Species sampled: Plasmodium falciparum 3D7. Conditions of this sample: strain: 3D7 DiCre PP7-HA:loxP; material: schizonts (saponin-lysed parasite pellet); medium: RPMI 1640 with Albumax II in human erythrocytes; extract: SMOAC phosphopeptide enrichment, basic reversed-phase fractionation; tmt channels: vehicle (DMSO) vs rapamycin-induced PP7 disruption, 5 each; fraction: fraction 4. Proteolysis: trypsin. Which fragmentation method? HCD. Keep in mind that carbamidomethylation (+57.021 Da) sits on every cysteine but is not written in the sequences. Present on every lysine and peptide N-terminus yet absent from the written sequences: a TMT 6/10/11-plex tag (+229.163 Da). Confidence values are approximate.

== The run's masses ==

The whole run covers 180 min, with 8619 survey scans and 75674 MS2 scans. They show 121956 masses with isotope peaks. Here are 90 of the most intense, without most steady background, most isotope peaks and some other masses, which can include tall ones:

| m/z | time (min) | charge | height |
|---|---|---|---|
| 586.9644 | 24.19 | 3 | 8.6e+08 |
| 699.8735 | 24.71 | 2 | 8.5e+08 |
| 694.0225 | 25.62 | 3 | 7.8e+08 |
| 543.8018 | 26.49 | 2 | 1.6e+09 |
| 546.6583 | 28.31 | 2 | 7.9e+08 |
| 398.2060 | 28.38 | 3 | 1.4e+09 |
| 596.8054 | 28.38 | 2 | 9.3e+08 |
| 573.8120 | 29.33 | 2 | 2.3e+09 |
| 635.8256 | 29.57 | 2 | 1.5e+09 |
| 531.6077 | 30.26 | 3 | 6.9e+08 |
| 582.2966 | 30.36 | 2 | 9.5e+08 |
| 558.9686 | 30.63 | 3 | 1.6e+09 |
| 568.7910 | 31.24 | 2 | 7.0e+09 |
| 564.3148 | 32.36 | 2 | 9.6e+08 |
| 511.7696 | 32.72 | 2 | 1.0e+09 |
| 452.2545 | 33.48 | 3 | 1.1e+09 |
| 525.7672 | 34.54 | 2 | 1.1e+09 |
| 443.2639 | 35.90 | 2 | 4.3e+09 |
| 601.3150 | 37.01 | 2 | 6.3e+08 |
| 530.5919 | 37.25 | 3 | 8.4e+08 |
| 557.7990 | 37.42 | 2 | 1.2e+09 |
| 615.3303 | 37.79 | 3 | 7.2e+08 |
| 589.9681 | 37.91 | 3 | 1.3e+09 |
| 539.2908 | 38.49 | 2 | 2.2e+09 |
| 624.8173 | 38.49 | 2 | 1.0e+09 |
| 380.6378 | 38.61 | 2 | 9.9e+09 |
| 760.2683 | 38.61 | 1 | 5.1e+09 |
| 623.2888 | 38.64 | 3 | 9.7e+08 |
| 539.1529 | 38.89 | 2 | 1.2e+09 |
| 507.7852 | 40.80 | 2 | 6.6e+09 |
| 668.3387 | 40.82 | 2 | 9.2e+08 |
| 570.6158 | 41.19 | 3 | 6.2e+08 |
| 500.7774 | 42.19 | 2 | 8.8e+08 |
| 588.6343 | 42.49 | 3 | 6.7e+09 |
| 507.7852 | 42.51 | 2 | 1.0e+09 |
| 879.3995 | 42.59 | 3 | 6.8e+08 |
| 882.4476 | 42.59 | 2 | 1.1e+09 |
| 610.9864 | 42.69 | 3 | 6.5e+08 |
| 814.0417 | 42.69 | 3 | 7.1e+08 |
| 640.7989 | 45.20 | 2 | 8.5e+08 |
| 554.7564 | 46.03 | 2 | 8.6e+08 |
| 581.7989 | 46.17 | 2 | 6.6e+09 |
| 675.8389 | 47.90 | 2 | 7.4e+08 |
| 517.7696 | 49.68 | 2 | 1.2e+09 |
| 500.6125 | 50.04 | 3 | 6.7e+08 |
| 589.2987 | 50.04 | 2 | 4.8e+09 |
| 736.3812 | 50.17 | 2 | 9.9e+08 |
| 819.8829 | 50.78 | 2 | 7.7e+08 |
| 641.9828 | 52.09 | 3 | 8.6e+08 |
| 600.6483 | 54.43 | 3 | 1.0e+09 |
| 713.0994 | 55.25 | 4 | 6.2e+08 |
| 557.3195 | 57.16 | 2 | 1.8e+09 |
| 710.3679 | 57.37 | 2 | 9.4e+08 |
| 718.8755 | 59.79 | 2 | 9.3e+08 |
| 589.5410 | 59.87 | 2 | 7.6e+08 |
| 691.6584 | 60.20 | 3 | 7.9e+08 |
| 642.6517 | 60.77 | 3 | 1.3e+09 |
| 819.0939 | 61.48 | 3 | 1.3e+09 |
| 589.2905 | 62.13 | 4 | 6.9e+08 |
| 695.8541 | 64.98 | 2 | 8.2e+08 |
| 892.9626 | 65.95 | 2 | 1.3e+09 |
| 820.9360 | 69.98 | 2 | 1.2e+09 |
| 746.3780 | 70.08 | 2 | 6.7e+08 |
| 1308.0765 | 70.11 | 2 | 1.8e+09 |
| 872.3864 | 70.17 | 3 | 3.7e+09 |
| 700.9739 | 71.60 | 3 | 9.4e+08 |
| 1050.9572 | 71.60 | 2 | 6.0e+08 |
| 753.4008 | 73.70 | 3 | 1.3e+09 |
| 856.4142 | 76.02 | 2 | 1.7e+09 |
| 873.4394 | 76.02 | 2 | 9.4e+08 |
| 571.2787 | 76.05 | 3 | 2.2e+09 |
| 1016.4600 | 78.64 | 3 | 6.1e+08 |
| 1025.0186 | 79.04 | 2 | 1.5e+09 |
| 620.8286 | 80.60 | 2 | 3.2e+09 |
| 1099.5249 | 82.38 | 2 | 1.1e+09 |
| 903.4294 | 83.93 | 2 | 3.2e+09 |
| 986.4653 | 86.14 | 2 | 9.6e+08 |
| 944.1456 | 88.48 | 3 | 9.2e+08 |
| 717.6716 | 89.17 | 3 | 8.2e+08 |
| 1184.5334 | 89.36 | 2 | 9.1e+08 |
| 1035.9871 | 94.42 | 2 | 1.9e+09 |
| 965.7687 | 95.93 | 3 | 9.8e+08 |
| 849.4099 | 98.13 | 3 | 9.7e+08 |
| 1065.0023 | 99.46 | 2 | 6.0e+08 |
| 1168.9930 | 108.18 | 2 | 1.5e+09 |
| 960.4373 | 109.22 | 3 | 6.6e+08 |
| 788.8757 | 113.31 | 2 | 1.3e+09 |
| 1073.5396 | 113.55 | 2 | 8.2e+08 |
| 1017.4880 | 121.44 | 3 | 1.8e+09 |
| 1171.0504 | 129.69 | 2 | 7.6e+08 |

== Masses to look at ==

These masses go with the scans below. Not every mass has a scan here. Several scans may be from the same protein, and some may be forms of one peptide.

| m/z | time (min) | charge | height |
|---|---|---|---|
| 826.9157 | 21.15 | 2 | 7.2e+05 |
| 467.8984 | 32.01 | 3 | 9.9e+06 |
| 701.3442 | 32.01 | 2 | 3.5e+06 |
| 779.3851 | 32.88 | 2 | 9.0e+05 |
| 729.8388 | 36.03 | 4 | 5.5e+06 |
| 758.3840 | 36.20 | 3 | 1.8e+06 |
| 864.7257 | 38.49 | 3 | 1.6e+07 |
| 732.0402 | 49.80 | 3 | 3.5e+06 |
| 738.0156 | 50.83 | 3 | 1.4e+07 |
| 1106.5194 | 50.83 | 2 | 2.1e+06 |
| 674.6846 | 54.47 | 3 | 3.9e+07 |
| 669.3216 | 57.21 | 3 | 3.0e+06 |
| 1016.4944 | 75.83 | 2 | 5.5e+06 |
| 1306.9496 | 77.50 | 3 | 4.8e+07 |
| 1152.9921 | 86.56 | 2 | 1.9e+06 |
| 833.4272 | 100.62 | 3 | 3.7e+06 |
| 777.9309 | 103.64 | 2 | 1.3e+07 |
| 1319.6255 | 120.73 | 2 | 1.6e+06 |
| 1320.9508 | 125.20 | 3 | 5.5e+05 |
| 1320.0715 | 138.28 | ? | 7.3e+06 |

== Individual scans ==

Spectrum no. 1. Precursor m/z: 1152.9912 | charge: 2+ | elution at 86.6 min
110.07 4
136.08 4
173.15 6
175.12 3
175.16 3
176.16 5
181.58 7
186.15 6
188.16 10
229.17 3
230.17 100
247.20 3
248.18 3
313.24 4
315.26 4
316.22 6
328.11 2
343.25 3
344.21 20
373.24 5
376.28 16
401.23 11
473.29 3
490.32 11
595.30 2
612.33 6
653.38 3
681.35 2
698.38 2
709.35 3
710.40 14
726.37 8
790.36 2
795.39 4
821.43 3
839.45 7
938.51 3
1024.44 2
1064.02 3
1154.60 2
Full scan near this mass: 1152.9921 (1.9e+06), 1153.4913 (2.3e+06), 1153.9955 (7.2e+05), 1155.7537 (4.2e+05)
Proposed sequence: NGPNNS[Phospho]CS[Phospho]FVEGYNK (confidence 99%)
Protein: Uncharacterized protein (PF3D7_0318500, O77372)
Peak assignments: 376.28 (y1), 490.32 (y2), 653.38 (y3), 710.40 (y4), 839.45 (y5), 938.51 (y6), 344.21 (b1), 401.23 (b2), 612.33 (b4), 726.37 (b5), 473.29 (y2-NH3), 821.43 (y5-H2O), 1154.60 (y8-H3PO4), 595.30 (b4-NH3), 709.35 (b5-NH3), 795.39 (b6-H3PO4), 316.22 (a1), 373.24 (a2), 698.38 (a5), 136.08 (imm. Y), 230.17 (tag ion)

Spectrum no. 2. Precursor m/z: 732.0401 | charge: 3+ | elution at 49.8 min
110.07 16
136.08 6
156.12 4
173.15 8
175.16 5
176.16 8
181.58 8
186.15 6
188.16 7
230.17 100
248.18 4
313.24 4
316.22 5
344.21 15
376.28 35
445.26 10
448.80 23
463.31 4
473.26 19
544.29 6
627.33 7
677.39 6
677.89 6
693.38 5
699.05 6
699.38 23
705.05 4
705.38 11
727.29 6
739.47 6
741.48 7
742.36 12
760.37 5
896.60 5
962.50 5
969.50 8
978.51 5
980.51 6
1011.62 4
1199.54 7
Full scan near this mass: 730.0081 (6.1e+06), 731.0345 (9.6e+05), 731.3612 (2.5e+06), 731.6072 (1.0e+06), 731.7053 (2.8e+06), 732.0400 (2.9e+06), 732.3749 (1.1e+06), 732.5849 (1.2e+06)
Proposed sequence: NEAT[Phospho]DNEVDYKK selected as M+1 (confidence 99%)
Protein: Uncharacterized protein (PF3D7_0318500, O77372)
Peak assignments: 376.28 (y1), 896.60 (y3), 448.80 (y3(2+)), 1011.62 (y4), 677.39 (y7(2+)), 344.21 (b1), 473.26 (b2), 544.29 (b3), 627.33 (b4-H3PO4), 742.36 (b5-H3PO4), 1199.54 (b9-H3PO4), 316.22 (a1), 445.26 (a2), 699.05 (parent-H3PO4(3+)), 136.08 (imm. Y), 230.17 (tag ion), 677.89 (y7(2+) isotope), 699.38 (parent-H3PO4(3+) isotope)

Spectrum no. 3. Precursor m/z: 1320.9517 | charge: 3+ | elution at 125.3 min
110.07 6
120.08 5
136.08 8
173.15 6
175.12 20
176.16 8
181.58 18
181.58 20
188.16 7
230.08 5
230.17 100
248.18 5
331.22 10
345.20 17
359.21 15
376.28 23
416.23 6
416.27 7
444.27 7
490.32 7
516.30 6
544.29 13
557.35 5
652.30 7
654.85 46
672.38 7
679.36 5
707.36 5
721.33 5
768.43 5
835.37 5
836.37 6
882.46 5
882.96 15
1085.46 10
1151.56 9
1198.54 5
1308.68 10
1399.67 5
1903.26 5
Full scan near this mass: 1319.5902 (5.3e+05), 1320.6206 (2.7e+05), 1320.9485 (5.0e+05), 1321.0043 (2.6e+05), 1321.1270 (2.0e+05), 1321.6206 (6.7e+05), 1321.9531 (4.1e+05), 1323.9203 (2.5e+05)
Proposed sequence: EGQYKEDILNDEQNNNTSLLSYNS[Phospho]SNFER selected as M+1 (confidence 85%) or EGQYKEDILNDEQNNNTSLLSYNSS[Phospho]NFER selected as M+1 (confidence 5%)
Protein: Uncharacterized protein (PF3D7_0318500, O77372)
Peak assignments for the leading candidate: 175.12 (y1), 652.30 (y5), 359.21 (b1), 416.23 (b2), 544.29 (b3), 707.36 (b4), 1308.68 (b7), 654.85 (b7(2+)), 882.46 (b11(2+)), 721.33 (y6-H3PO4), 835.37 (y7-H3PO4), 1085.46 (y9-H3PO4), 1198.54 (y10-H3PO4), 331.22 (a1), 516.30 (a3), 679.36 (a4), 120.08 (imm. F), 136.08 (imm. Y), 230.17 (tag ion), 836.37 (y7-H3PO4 isotope), 882.96 (b11(2+) isotope)

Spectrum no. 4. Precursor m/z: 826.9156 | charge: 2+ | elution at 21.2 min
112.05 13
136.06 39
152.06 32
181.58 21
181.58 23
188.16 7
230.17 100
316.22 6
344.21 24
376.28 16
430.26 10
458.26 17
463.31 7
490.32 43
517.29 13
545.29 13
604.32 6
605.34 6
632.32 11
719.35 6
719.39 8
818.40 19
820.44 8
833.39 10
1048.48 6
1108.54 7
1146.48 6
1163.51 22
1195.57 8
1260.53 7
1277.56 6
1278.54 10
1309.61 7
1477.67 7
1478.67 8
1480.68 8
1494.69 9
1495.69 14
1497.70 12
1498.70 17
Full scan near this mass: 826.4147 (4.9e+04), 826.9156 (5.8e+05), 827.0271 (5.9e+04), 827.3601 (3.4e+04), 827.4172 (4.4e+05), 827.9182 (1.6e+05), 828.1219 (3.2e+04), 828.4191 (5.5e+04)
Proposed sequence: NNSSSNTNDNK (confidence 99%)
Protein: Uncharacterized protein (PF3D7_0318500, O77372)
Peak assignments: 376.28 (y1), 490.32 (y2), 605.34 (y3), 719.39 (y4), 820.44 (y5), 1108.54 (y8), 1195.57 (y9), 1309.61 (y10), 344.21 (b1), 458.26 (b2), 545.29 (b3), 632.32 (b4), 719.35 (b5), 833.39 (b6), 1048.48 (b8), 1163.51 (b9), 1277.56 (b10), 1146.48 (b9-NH3), 1260.53 (b10-NH3), 316.22 (a1), 430.26 (a2), 517.29 (a3), 604.32 (a4), 818.40 (parent-NH3(2+)), 230.17 (tag ion)

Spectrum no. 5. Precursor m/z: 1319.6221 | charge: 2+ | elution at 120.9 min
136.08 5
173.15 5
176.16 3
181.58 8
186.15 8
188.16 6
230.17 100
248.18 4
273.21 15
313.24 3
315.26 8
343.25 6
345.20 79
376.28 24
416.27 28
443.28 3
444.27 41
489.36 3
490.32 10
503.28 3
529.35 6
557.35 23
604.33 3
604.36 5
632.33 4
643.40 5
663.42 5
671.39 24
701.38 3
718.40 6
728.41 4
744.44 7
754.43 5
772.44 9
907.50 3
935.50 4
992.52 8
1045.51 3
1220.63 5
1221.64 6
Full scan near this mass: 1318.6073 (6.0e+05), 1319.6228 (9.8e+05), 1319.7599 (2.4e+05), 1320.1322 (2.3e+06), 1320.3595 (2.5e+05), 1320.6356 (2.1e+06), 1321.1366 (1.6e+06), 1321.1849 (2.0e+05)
Proposed sequence: ICETNLDS[Phospho]FDNIEDSSIK (confidence 55%) or ICET[Phospho]NLDSFDNIEDSSIK (confidence 35%)
Protein: Uncharacterized protein (PF3D7_0318500, O77372)
Peak assignments for the leading candidate: 376.28 (y1), 489.36 (y2), 663.42 (y4), 343.25 (b1), 503.28 (b2), 632.33 (b3), 315.26 (a1), 604.33 (a3), 230.17 (tag ion)

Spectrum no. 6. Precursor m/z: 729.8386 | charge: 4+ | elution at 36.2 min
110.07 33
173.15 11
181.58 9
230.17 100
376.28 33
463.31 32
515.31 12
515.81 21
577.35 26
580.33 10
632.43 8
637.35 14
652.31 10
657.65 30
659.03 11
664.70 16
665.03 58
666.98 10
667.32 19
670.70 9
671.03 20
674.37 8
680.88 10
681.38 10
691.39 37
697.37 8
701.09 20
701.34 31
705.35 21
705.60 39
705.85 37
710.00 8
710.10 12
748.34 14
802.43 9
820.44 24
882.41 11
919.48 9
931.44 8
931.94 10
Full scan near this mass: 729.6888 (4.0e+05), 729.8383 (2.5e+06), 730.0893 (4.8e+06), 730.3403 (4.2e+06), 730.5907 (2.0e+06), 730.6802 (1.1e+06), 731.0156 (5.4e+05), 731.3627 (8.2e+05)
Proposed sequence: NREGCCNKEES[Phospho]GHENNSK (confidence 90%)
Protein: Uncharacterized protein (PF3D7_0318500, O77372)
Peak assignments: 376.28 (y1), 463.31 (y2), 577.35 (y3), 691.39 (y4), 820.44 (y5), 674.37 (y4-NH3), 802.43 (y5-H2O), 931.44 (b12-H3PO4(2+)), 705.35 (parent-H3PO4(4+)), 110.07 (imm. H), 230.17 (tag ion), 705.60 (parent-H3PO4(4+) isotope), 705.85 (parent-H3PO4(4+) 2nd isotope), 931.94 (b12-H3PO4(2+) isotope)

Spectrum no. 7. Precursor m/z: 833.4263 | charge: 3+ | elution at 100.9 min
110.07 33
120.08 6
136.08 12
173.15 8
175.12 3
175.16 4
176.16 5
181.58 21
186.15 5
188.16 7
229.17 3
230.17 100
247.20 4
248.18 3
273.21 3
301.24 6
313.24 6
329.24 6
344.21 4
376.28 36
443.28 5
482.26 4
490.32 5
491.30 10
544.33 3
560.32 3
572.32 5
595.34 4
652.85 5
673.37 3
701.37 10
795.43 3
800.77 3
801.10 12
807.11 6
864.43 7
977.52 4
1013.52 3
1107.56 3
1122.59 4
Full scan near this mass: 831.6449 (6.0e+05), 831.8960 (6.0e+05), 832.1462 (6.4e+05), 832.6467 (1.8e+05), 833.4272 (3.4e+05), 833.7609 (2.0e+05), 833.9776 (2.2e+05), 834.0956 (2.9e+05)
Proposed sequence: VNEEYIEETFKS[Phospho]DK (confidence 75%) or VNEEYIEET[Phospho]FKSDK (confidence 25%)
Protein: Uncharacterized protein (PF3D7_0318500, O77372)
Peak assignments for the leading candidate: 376.28 (y1), 491.30 (y2), 329.24 (b1), 443.28 (b2), 572.32 (b3), 701.37 (b4), 864.43 (b5), 977.52 (b6), 560.32 (y3-H3PO4), 301.24 (a1), 544.33 (a3), 673.37 (a4), 800.77 (parent-H3PO4(3+)), 120.08 (imm. F), 136.08 (imm. Y), 230.17 (tag ion)

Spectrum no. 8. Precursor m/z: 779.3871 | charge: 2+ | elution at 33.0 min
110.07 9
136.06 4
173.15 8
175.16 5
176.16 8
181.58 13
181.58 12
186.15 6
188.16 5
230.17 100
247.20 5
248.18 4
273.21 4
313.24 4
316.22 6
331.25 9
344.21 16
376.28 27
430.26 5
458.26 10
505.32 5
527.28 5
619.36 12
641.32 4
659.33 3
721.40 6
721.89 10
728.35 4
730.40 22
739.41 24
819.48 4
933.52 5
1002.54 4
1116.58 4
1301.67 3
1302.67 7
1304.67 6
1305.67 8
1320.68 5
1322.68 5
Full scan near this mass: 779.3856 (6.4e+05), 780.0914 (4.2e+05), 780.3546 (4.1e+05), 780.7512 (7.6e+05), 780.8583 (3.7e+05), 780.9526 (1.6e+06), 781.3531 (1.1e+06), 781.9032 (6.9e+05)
Proposed sequence: NNS[Phospho]NSINEK (confidence 99%)
Protein: Uncharacterized protein (PF3D7_0318500, O77372)
Peak assignments: 376.28 (y1), 505.32 (y2), 619.36 (y3), 819.48 (y5), 933.52 (y6), 344.21 (b1), 458.26 (b2), 1002.54 (y7-H3PO4), 1116.58 (y8-H3PO4), 527.28 (b3-H3PO4), 641.32 (b4-H3PO4), 728.35 (b5-H3PO4), 316.22 (a1), 430.26 (a2), 730.40 (parent-H3PO4(2+)), 230.17 (tag ion)

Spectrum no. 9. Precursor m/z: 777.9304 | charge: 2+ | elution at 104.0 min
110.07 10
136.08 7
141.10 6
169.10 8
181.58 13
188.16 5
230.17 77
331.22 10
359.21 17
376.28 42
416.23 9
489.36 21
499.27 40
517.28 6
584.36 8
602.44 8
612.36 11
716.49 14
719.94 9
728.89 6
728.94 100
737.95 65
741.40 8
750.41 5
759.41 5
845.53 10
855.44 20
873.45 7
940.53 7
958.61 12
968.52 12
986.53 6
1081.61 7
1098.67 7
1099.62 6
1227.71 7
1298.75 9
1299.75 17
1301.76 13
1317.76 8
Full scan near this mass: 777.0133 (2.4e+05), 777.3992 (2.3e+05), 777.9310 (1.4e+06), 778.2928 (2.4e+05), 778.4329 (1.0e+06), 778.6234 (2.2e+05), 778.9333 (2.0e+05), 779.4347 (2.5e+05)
Proposed sequence: EGT[Phospho]IENILK (confidence 99%)
Protein: WD repeat-containing protein 26, putative (PF3D7_0518600, Q8I3S4)
Peak assignments: 376.28 (y1), 489.36 (y2), 602.44 (y3), 716.49 (y4), 845.53 (y5), 958.61 (y6), 359.21 (b1), 416.23 (b2), 1098.67 (y8-H3PO4), 499.27 (b3-H3PO4), 612.36 (b4-H3PO4), 741.40 (b5-H3PO4), 855.44 (b6-H3PO4), 968.52 (b7-H3PO4), 1081.61 (b8-H3PO4), 331.22 (a1), 728.94 (parent-H3PO4(2+)), 230.17 (tag ion)

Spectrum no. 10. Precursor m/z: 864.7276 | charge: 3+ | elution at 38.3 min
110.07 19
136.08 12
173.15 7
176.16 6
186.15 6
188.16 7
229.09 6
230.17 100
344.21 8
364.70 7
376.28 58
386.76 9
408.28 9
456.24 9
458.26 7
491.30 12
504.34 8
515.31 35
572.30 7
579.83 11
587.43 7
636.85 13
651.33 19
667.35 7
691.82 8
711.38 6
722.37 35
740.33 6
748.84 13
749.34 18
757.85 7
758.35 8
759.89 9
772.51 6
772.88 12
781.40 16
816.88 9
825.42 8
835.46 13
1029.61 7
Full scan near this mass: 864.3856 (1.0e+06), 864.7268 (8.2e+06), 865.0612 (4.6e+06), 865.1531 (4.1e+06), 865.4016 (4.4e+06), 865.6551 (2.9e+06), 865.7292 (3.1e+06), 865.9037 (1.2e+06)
Proposed sequence: NNNRNS[Phospho]EGGNNNYIACDK (confidence 99%)
Protein: Uncharacterized protein (PF3D7_0318500, O77372)
Peak assignments: 376.28 (y1), 491.30 (y2), 651.33 (y3), 722.37 (y4), 835.46 (y5), 344.21 (b1), 458.26 (b2), 572.30 (b3), 364.70 (b4(2+)), 711.38 (b4-NH3), 825.42 (b5-NH3), 456.24 (b6-H3PO4(2+)), 691.82 (b11-H3PO4(2+)), 748.84 (b12-H3PO4(2+)), 229.09 (int. GGN), 136.08 (imm. Y), 230.17 (tag ion), 749.34 (b12-H3PO4(2+) isotope)

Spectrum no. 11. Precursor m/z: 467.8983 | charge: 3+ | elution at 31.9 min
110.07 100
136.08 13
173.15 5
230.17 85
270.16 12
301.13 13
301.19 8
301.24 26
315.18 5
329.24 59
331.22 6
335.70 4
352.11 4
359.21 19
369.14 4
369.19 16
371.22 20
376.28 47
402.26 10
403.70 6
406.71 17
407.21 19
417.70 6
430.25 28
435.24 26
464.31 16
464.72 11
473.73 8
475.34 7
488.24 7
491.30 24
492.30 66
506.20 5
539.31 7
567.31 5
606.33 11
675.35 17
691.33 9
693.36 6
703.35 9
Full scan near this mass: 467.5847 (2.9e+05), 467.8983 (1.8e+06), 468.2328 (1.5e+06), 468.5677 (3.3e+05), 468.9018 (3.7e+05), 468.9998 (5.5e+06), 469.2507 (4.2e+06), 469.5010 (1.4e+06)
Proposed sequence: VYHS[Phospho]DDK (confidence 99%)
Protein: Uncharacterized protein (PF3D7_0318500, O77372)
Peak assignments: 376.28 (y1), 491.30 (y2), 606.33 (y3), 329.24 (b1), 492.30 (b2), 315.18 (b3(2+)), 675.35 (y4-H3PO4), 406.71 (y5-H3PO4(2+)), 488.24 (y6-H3PO4(2+)), 407.21 (b5-H3PO4(2+)), 464.72 (b6-H3PO4(2+)), 301.24 (a1), 464.31 (a2), 435.24 (parent-H3PO4(3+)), 301.13 (int. YH), 110.07 (imm. H), 136.08 (imm. Y), 230.17 (tag ion)

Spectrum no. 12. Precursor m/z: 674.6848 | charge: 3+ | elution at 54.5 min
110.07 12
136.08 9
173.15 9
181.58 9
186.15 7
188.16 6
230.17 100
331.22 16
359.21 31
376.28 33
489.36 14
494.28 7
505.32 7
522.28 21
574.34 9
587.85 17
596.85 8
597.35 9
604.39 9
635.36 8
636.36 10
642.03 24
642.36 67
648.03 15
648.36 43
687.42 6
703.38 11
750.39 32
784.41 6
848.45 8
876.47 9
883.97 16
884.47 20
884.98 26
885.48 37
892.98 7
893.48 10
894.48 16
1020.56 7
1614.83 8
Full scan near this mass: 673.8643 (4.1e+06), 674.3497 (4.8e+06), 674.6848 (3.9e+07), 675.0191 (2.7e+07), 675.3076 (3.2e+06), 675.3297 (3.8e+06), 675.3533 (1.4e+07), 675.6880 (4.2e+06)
Proposed sequence: EYIDNKES[Phospho]EK (confidence 99%)
Protein: Uncharacterized protein (PF3D7_0318500, O77372)
Peak assignments: 376.28 (y1), 505.32 (y2), 359.21 (b1), 522.28 (b2), 635.36 (b3), 750.39 (b4), 574.34 (y3-H3PO4), 703.38 (y4-H3PO4), 587.85 (y6-H3PO4(2+)), 331.22 (a1), 494.28 (a2), 642.03 (parent-H3PO4(3+)), 136.08 (imm. Y), 230.17 (tag ion)

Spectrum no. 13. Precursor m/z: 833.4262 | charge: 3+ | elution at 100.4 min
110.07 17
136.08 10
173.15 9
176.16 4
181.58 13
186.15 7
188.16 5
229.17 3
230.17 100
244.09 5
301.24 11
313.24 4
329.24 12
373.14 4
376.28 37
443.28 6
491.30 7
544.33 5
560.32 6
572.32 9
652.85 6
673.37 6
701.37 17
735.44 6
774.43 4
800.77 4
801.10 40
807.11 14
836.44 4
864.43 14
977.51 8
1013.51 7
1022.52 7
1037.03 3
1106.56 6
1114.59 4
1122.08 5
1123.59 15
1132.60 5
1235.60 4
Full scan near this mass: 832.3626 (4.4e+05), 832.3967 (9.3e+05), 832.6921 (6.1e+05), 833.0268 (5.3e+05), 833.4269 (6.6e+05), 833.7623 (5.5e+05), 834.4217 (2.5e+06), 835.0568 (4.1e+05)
Proposed sequence: VNEEYIEETFKS[Phospho]DK (confidence 85%) or VNEEYIEET[Phospho]FKSDK (confidence 15%)
Protein: Uncharacterized protein (PF3D7_0318500, O77372)
Peak assignments for the leading candidate: 376.28 (y1), 491.30 (y2), 329.24 (b1), 443.28 (b2), 572.32 (b3), 701.37 (b4), 864.43 (b5), 977.51 (b6), 1106.56 (b7), 1235.60 (b8), 560.32 (y3-H3PO4), 301.24 (a1), 544.33 (a3), 673.37 (a4), 836.44 (a5), 800.77 (parent-H3PO4(3+)), 373.14 (int. NEE), 136.08 (imm. Y), 230.17 (tag ion)

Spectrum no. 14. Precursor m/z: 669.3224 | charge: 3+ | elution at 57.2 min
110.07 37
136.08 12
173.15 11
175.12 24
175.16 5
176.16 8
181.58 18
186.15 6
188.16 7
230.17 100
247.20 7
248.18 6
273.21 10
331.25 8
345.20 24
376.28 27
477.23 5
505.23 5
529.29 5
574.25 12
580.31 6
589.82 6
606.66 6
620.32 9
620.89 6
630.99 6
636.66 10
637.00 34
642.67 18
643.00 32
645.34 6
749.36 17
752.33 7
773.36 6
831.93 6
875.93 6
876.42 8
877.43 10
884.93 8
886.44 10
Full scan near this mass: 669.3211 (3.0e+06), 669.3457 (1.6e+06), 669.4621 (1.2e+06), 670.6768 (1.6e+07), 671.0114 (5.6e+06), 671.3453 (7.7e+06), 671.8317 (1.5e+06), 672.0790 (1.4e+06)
Proposed sequence: DCS[Phospho]IKDEACTIR (confidence 99%)
Protein: Uncharacterized protein (PF3D7_0318500, O77372)
Peak assignments: 175.12 (y1), 620.32 (y5), 749.36 (y6), 345.20 (b1), 505.23 (b2), 574.25 (b3-H3PO4), 580.31 (b6-H3PO4(2+)), 477.23 (a2), 636.66 (parent-H3PO4(3+)), 230.17 (tag ion)

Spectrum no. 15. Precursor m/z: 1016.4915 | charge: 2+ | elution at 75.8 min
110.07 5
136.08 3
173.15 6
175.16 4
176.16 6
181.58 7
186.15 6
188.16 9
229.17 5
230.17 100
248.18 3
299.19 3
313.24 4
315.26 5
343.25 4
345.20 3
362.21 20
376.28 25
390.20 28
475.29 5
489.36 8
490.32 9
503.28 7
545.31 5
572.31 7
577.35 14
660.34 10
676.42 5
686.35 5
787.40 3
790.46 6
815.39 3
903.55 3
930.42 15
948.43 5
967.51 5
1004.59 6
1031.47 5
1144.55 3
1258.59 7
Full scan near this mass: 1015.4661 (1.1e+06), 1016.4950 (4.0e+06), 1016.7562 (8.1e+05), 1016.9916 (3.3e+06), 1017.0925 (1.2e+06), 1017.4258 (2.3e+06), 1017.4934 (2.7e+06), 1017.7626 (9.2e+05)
Proposed sequence: CLS[Phospho]NEDTLNVSNK (confidence 99%)
Protein: WD repeat-containing protein 26, putative (PF3D7_0518600, Q8I3S4)
Peak assignments: 376.28 (y1), 490.32 (y2), 577.35 (y3), 676.42 (y4), 790.46 (y5), 903.55 (y6), 1004.59 (y7), 390.20 (b1), 503.28 (b2), 572.31 (b3-H3PO4), 686.35 (b4-H3PO4), 815.39 (b5-H3PO4), 930.42 (b6-H3PO4), 1031.47 (b7-H3PO4), 1144.55 (b8-H3PO4), 1258.59 (b9-H3PO4), 362.21 (a1), 475.29 (a2), 967.51 (parent-H3PO4(2+)), 230.17 (tag ion)

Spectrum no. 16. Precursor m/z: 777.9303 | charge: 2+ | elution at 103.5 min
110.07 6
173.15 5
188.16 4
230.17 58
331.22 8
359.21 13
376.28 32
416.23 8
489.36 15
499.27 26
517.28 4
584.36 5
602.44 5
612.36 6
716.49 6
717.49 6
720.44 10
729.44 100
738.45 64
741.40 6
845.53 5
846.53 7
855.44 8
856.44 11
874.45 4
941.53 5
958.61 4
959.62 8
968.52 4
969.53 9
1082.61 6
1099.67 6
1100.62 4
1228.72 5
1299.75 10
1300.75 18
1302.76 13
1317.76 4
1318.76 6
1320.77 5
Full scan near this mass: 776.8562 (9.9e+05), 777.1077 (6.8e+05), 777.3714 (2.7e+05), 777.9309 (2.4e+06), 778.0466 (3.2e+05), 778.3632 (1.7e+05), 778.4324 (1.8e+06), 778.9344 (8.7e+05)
Same precursor as scan 9. Shared peaks include that scan's b1, b2, y1, y2, y3, y4, y5 and y6.
Proposed sequence: EGT[Phospho]IENILK (confidence 99%)
Protein: WD repeat-containing protein 26, putative (PF3D7_0518600, Q8I3S4)
Peak assignments: 376.28 (y1), 489.36 (y2), 602.44 (y3), 716.49 (y4), 845.53 (y5), 958.61 (y6), 359.21 (b1), 416.23 (b2), 499.27 (b3-H3PO4), 612.36 (b4-H3PO4), 741.40 (b5-H3PO4), 855.44 (b6-H3PO4), 968.52 (b7-H3PO4), 331.22 (a1), 230.17 (tag ion)

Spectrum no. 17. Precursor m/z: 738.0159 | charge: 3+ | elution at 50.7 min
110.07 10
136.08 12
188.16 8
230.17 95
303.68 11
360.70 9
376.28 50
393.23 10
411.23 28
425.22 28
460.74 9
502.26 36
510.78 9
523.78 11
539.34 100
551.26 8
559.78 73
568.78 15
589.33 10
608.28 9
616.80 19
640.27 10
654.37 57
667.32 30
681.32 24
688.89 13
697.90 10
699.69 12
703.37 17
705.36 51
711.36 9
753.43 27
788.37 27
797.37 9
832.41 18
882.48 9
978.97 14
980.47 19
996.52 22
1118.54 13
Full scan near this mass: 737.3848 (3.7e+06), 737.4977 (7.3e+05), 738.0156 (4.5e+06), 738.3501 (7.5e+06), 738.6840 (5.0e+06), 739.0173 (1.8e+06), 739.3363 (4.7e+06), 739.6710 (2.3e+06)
Proposed sequence: YGRNEAT[Phospho]DNEVDYK (confidence 99%)
Protein: Uncharacterized protein (PF3D7_0318500, O77372)
Peak assignments: 376.28 (y1), 539.34 (y2), 654.37 (y3), 753.43 (y4), 882.48 (y5), 996.52 (y6), 393.23 (b1), 303.68 (b3(2+)), 360.70 (b4(2+)), 425.22 (b5(2+)), 460.74 (b6(2+)), 589.33 (b3-NH3), 703.37 (b4-NH3), 832.41 (b5-NH3), 502.26 (b7-H3PO4(2+)), 1118.54 (b8-H3PO4), 559.78 (b8-H3PO4(2+)), 616.80 (b9-H3PO4(2+)), 681.32 (b10-H3PO4(2+)), 788.37 (b12-H3PO4(2+)), 705.36 (parent-H3PO4(3+)), 136.08 (imm. Y), 230.17 (tag ion)

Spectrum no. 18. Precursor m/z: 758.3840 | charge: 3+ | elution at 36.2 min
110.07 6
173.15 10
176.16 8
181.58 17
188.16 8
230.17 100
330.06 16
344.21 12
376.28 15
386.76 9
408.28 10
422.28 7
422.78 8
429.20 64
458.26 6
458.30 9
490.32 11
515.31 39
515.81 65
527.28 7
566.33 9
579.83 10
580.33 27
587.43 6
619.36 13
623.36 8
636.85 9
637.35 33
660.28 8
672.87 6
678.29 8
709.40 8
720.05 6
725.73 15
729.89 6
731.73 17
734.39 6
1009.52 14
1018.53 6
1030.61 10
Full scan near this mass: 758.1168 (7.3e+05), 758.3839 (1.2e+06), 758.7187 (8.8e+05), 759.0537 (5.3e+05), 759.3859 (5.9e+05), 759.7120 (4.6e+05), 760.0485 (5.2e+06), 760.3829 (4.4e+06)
Against scan 8, this peptide measures about 715.37 Da heavier. Recurring here: scan 8's b1, b2 and y1.
Proposed sequence: NNS[Phospho]NSINEKDENK (confidence 70%) or NNSNS[Phospho]INEKDENK (confidence 20%)
Protein: Uncharacterized protein (PF3D7_0318500, O77372)
Peak assignments for the leading candidate: 376.28 (y1), 490.32 (y2), 619.36 (y3), 734.39 (y4), 344.21 (b1), 458.26 (b2), 527.28 (b3-H3PO4), 725.73 (parent-H3PO4(3+)), 230.17 (tag ion)

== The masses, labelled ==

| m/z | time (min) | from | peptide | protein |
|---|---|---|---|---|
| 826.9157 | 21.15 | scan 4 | NNSSSNTNDNK | Uncharacterized protein (O77372) |
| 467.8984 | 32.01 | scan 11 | VYHS[Phospho]DDK | Uncharacterized protein (O77372) |
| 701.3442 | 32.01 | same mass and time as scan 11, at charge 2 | VYHS[Phospho]DDK | Uncharacterized protein (O77372) |
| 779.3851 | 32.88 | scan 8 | NNS[Phospho]NSINEK | Uncharacterized protein (O77372) |
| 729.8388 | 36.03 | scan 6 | NREGCCNKEES[Phospho]GHENNSK | Uncharacterized protein (O77372) |
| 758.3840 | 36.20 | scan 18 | NNS[Phospho]NSINEKDENK (site uncertain) | Uncharacterized protein (O77372) |
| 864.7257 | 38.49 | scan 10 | NNNRNS[Phospho]EGGNNNYIACDK | Uncharacterized protein (O77372) |
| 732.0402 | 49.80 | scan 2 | NEAT[Phospho]DNEVDYKK selected as M+1 | Uncharacterized protein (O77372) |
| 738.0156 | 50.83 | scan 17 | YGRNEAT[Phospho]DNEVDYK | Uncharacterized protein (O77372) |
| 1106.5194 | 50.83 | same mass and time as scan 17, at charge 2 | YGRNEAT[Phospho]DNEVDYK | Uncharacterized protein (O77372) |
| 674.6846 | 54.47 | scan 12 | EYIDNKES[Phospho]EK | Uncharacterized protein (O77372) |
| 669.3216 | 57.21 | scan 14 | DCS[Phospho]IKDEACTIR | Uncharacterized protein (O77372) |
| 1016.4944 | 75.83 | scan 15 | CLS[Phospho]NEDTLNVSNK | WD repeat-containing protein 26, putative (Q8I3S4) |
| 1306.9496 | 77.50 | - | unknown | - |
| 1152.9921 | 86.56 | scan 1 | NGPNNS[Phospho]CS[Phospho]FVEGYNK | Uncharacterized protein (O77372) |
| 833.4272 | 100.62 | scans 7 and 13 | VNEEYIEETFKS[Phospho]DK (site uncertain) | Uncharacterized protein (O77372) |
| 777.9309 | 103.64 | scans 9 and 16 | EGT[Phospho]IENILK | WD repeat-containing protein 26, putative (Q8I3S4) |
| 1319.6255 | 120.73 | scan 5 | ICETNLDS[Phospho]FDNIEDSSIK (site uncertain) | Uncharacterized protein (O77372) |
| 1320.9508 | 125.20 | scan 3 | EGQYKEDILNDEQNNNTSLLSYNS[Phospho]SNFER selected as M+1 (site uncertain) | Uncharacterized protein (O77372) |
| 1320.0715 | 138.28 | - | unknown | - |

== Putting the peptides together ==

- Scans 1, 2, 3, 4, 5, 6, 7, 8, 10, 11, 12, 13, 14, 17 and 18: 14 peptides of Uncharacterized protein (PF3D7_0318500, O77372). These scans cover residues 147-159, 249-266, 486-492, 577-586, 944-958, 2090-2100, 2559-2576, 2840-2868, 2988-3002, 3180-3197 and 4554-4579 of its 4981 residues.
- Scans 9, 15 and 16: 2 peptides of WD repeat-containing protein 26, putative (PF3D7_0518600, Q8I3S4). These scans cover residues 600-612 and 769-777 of its 1276 residues.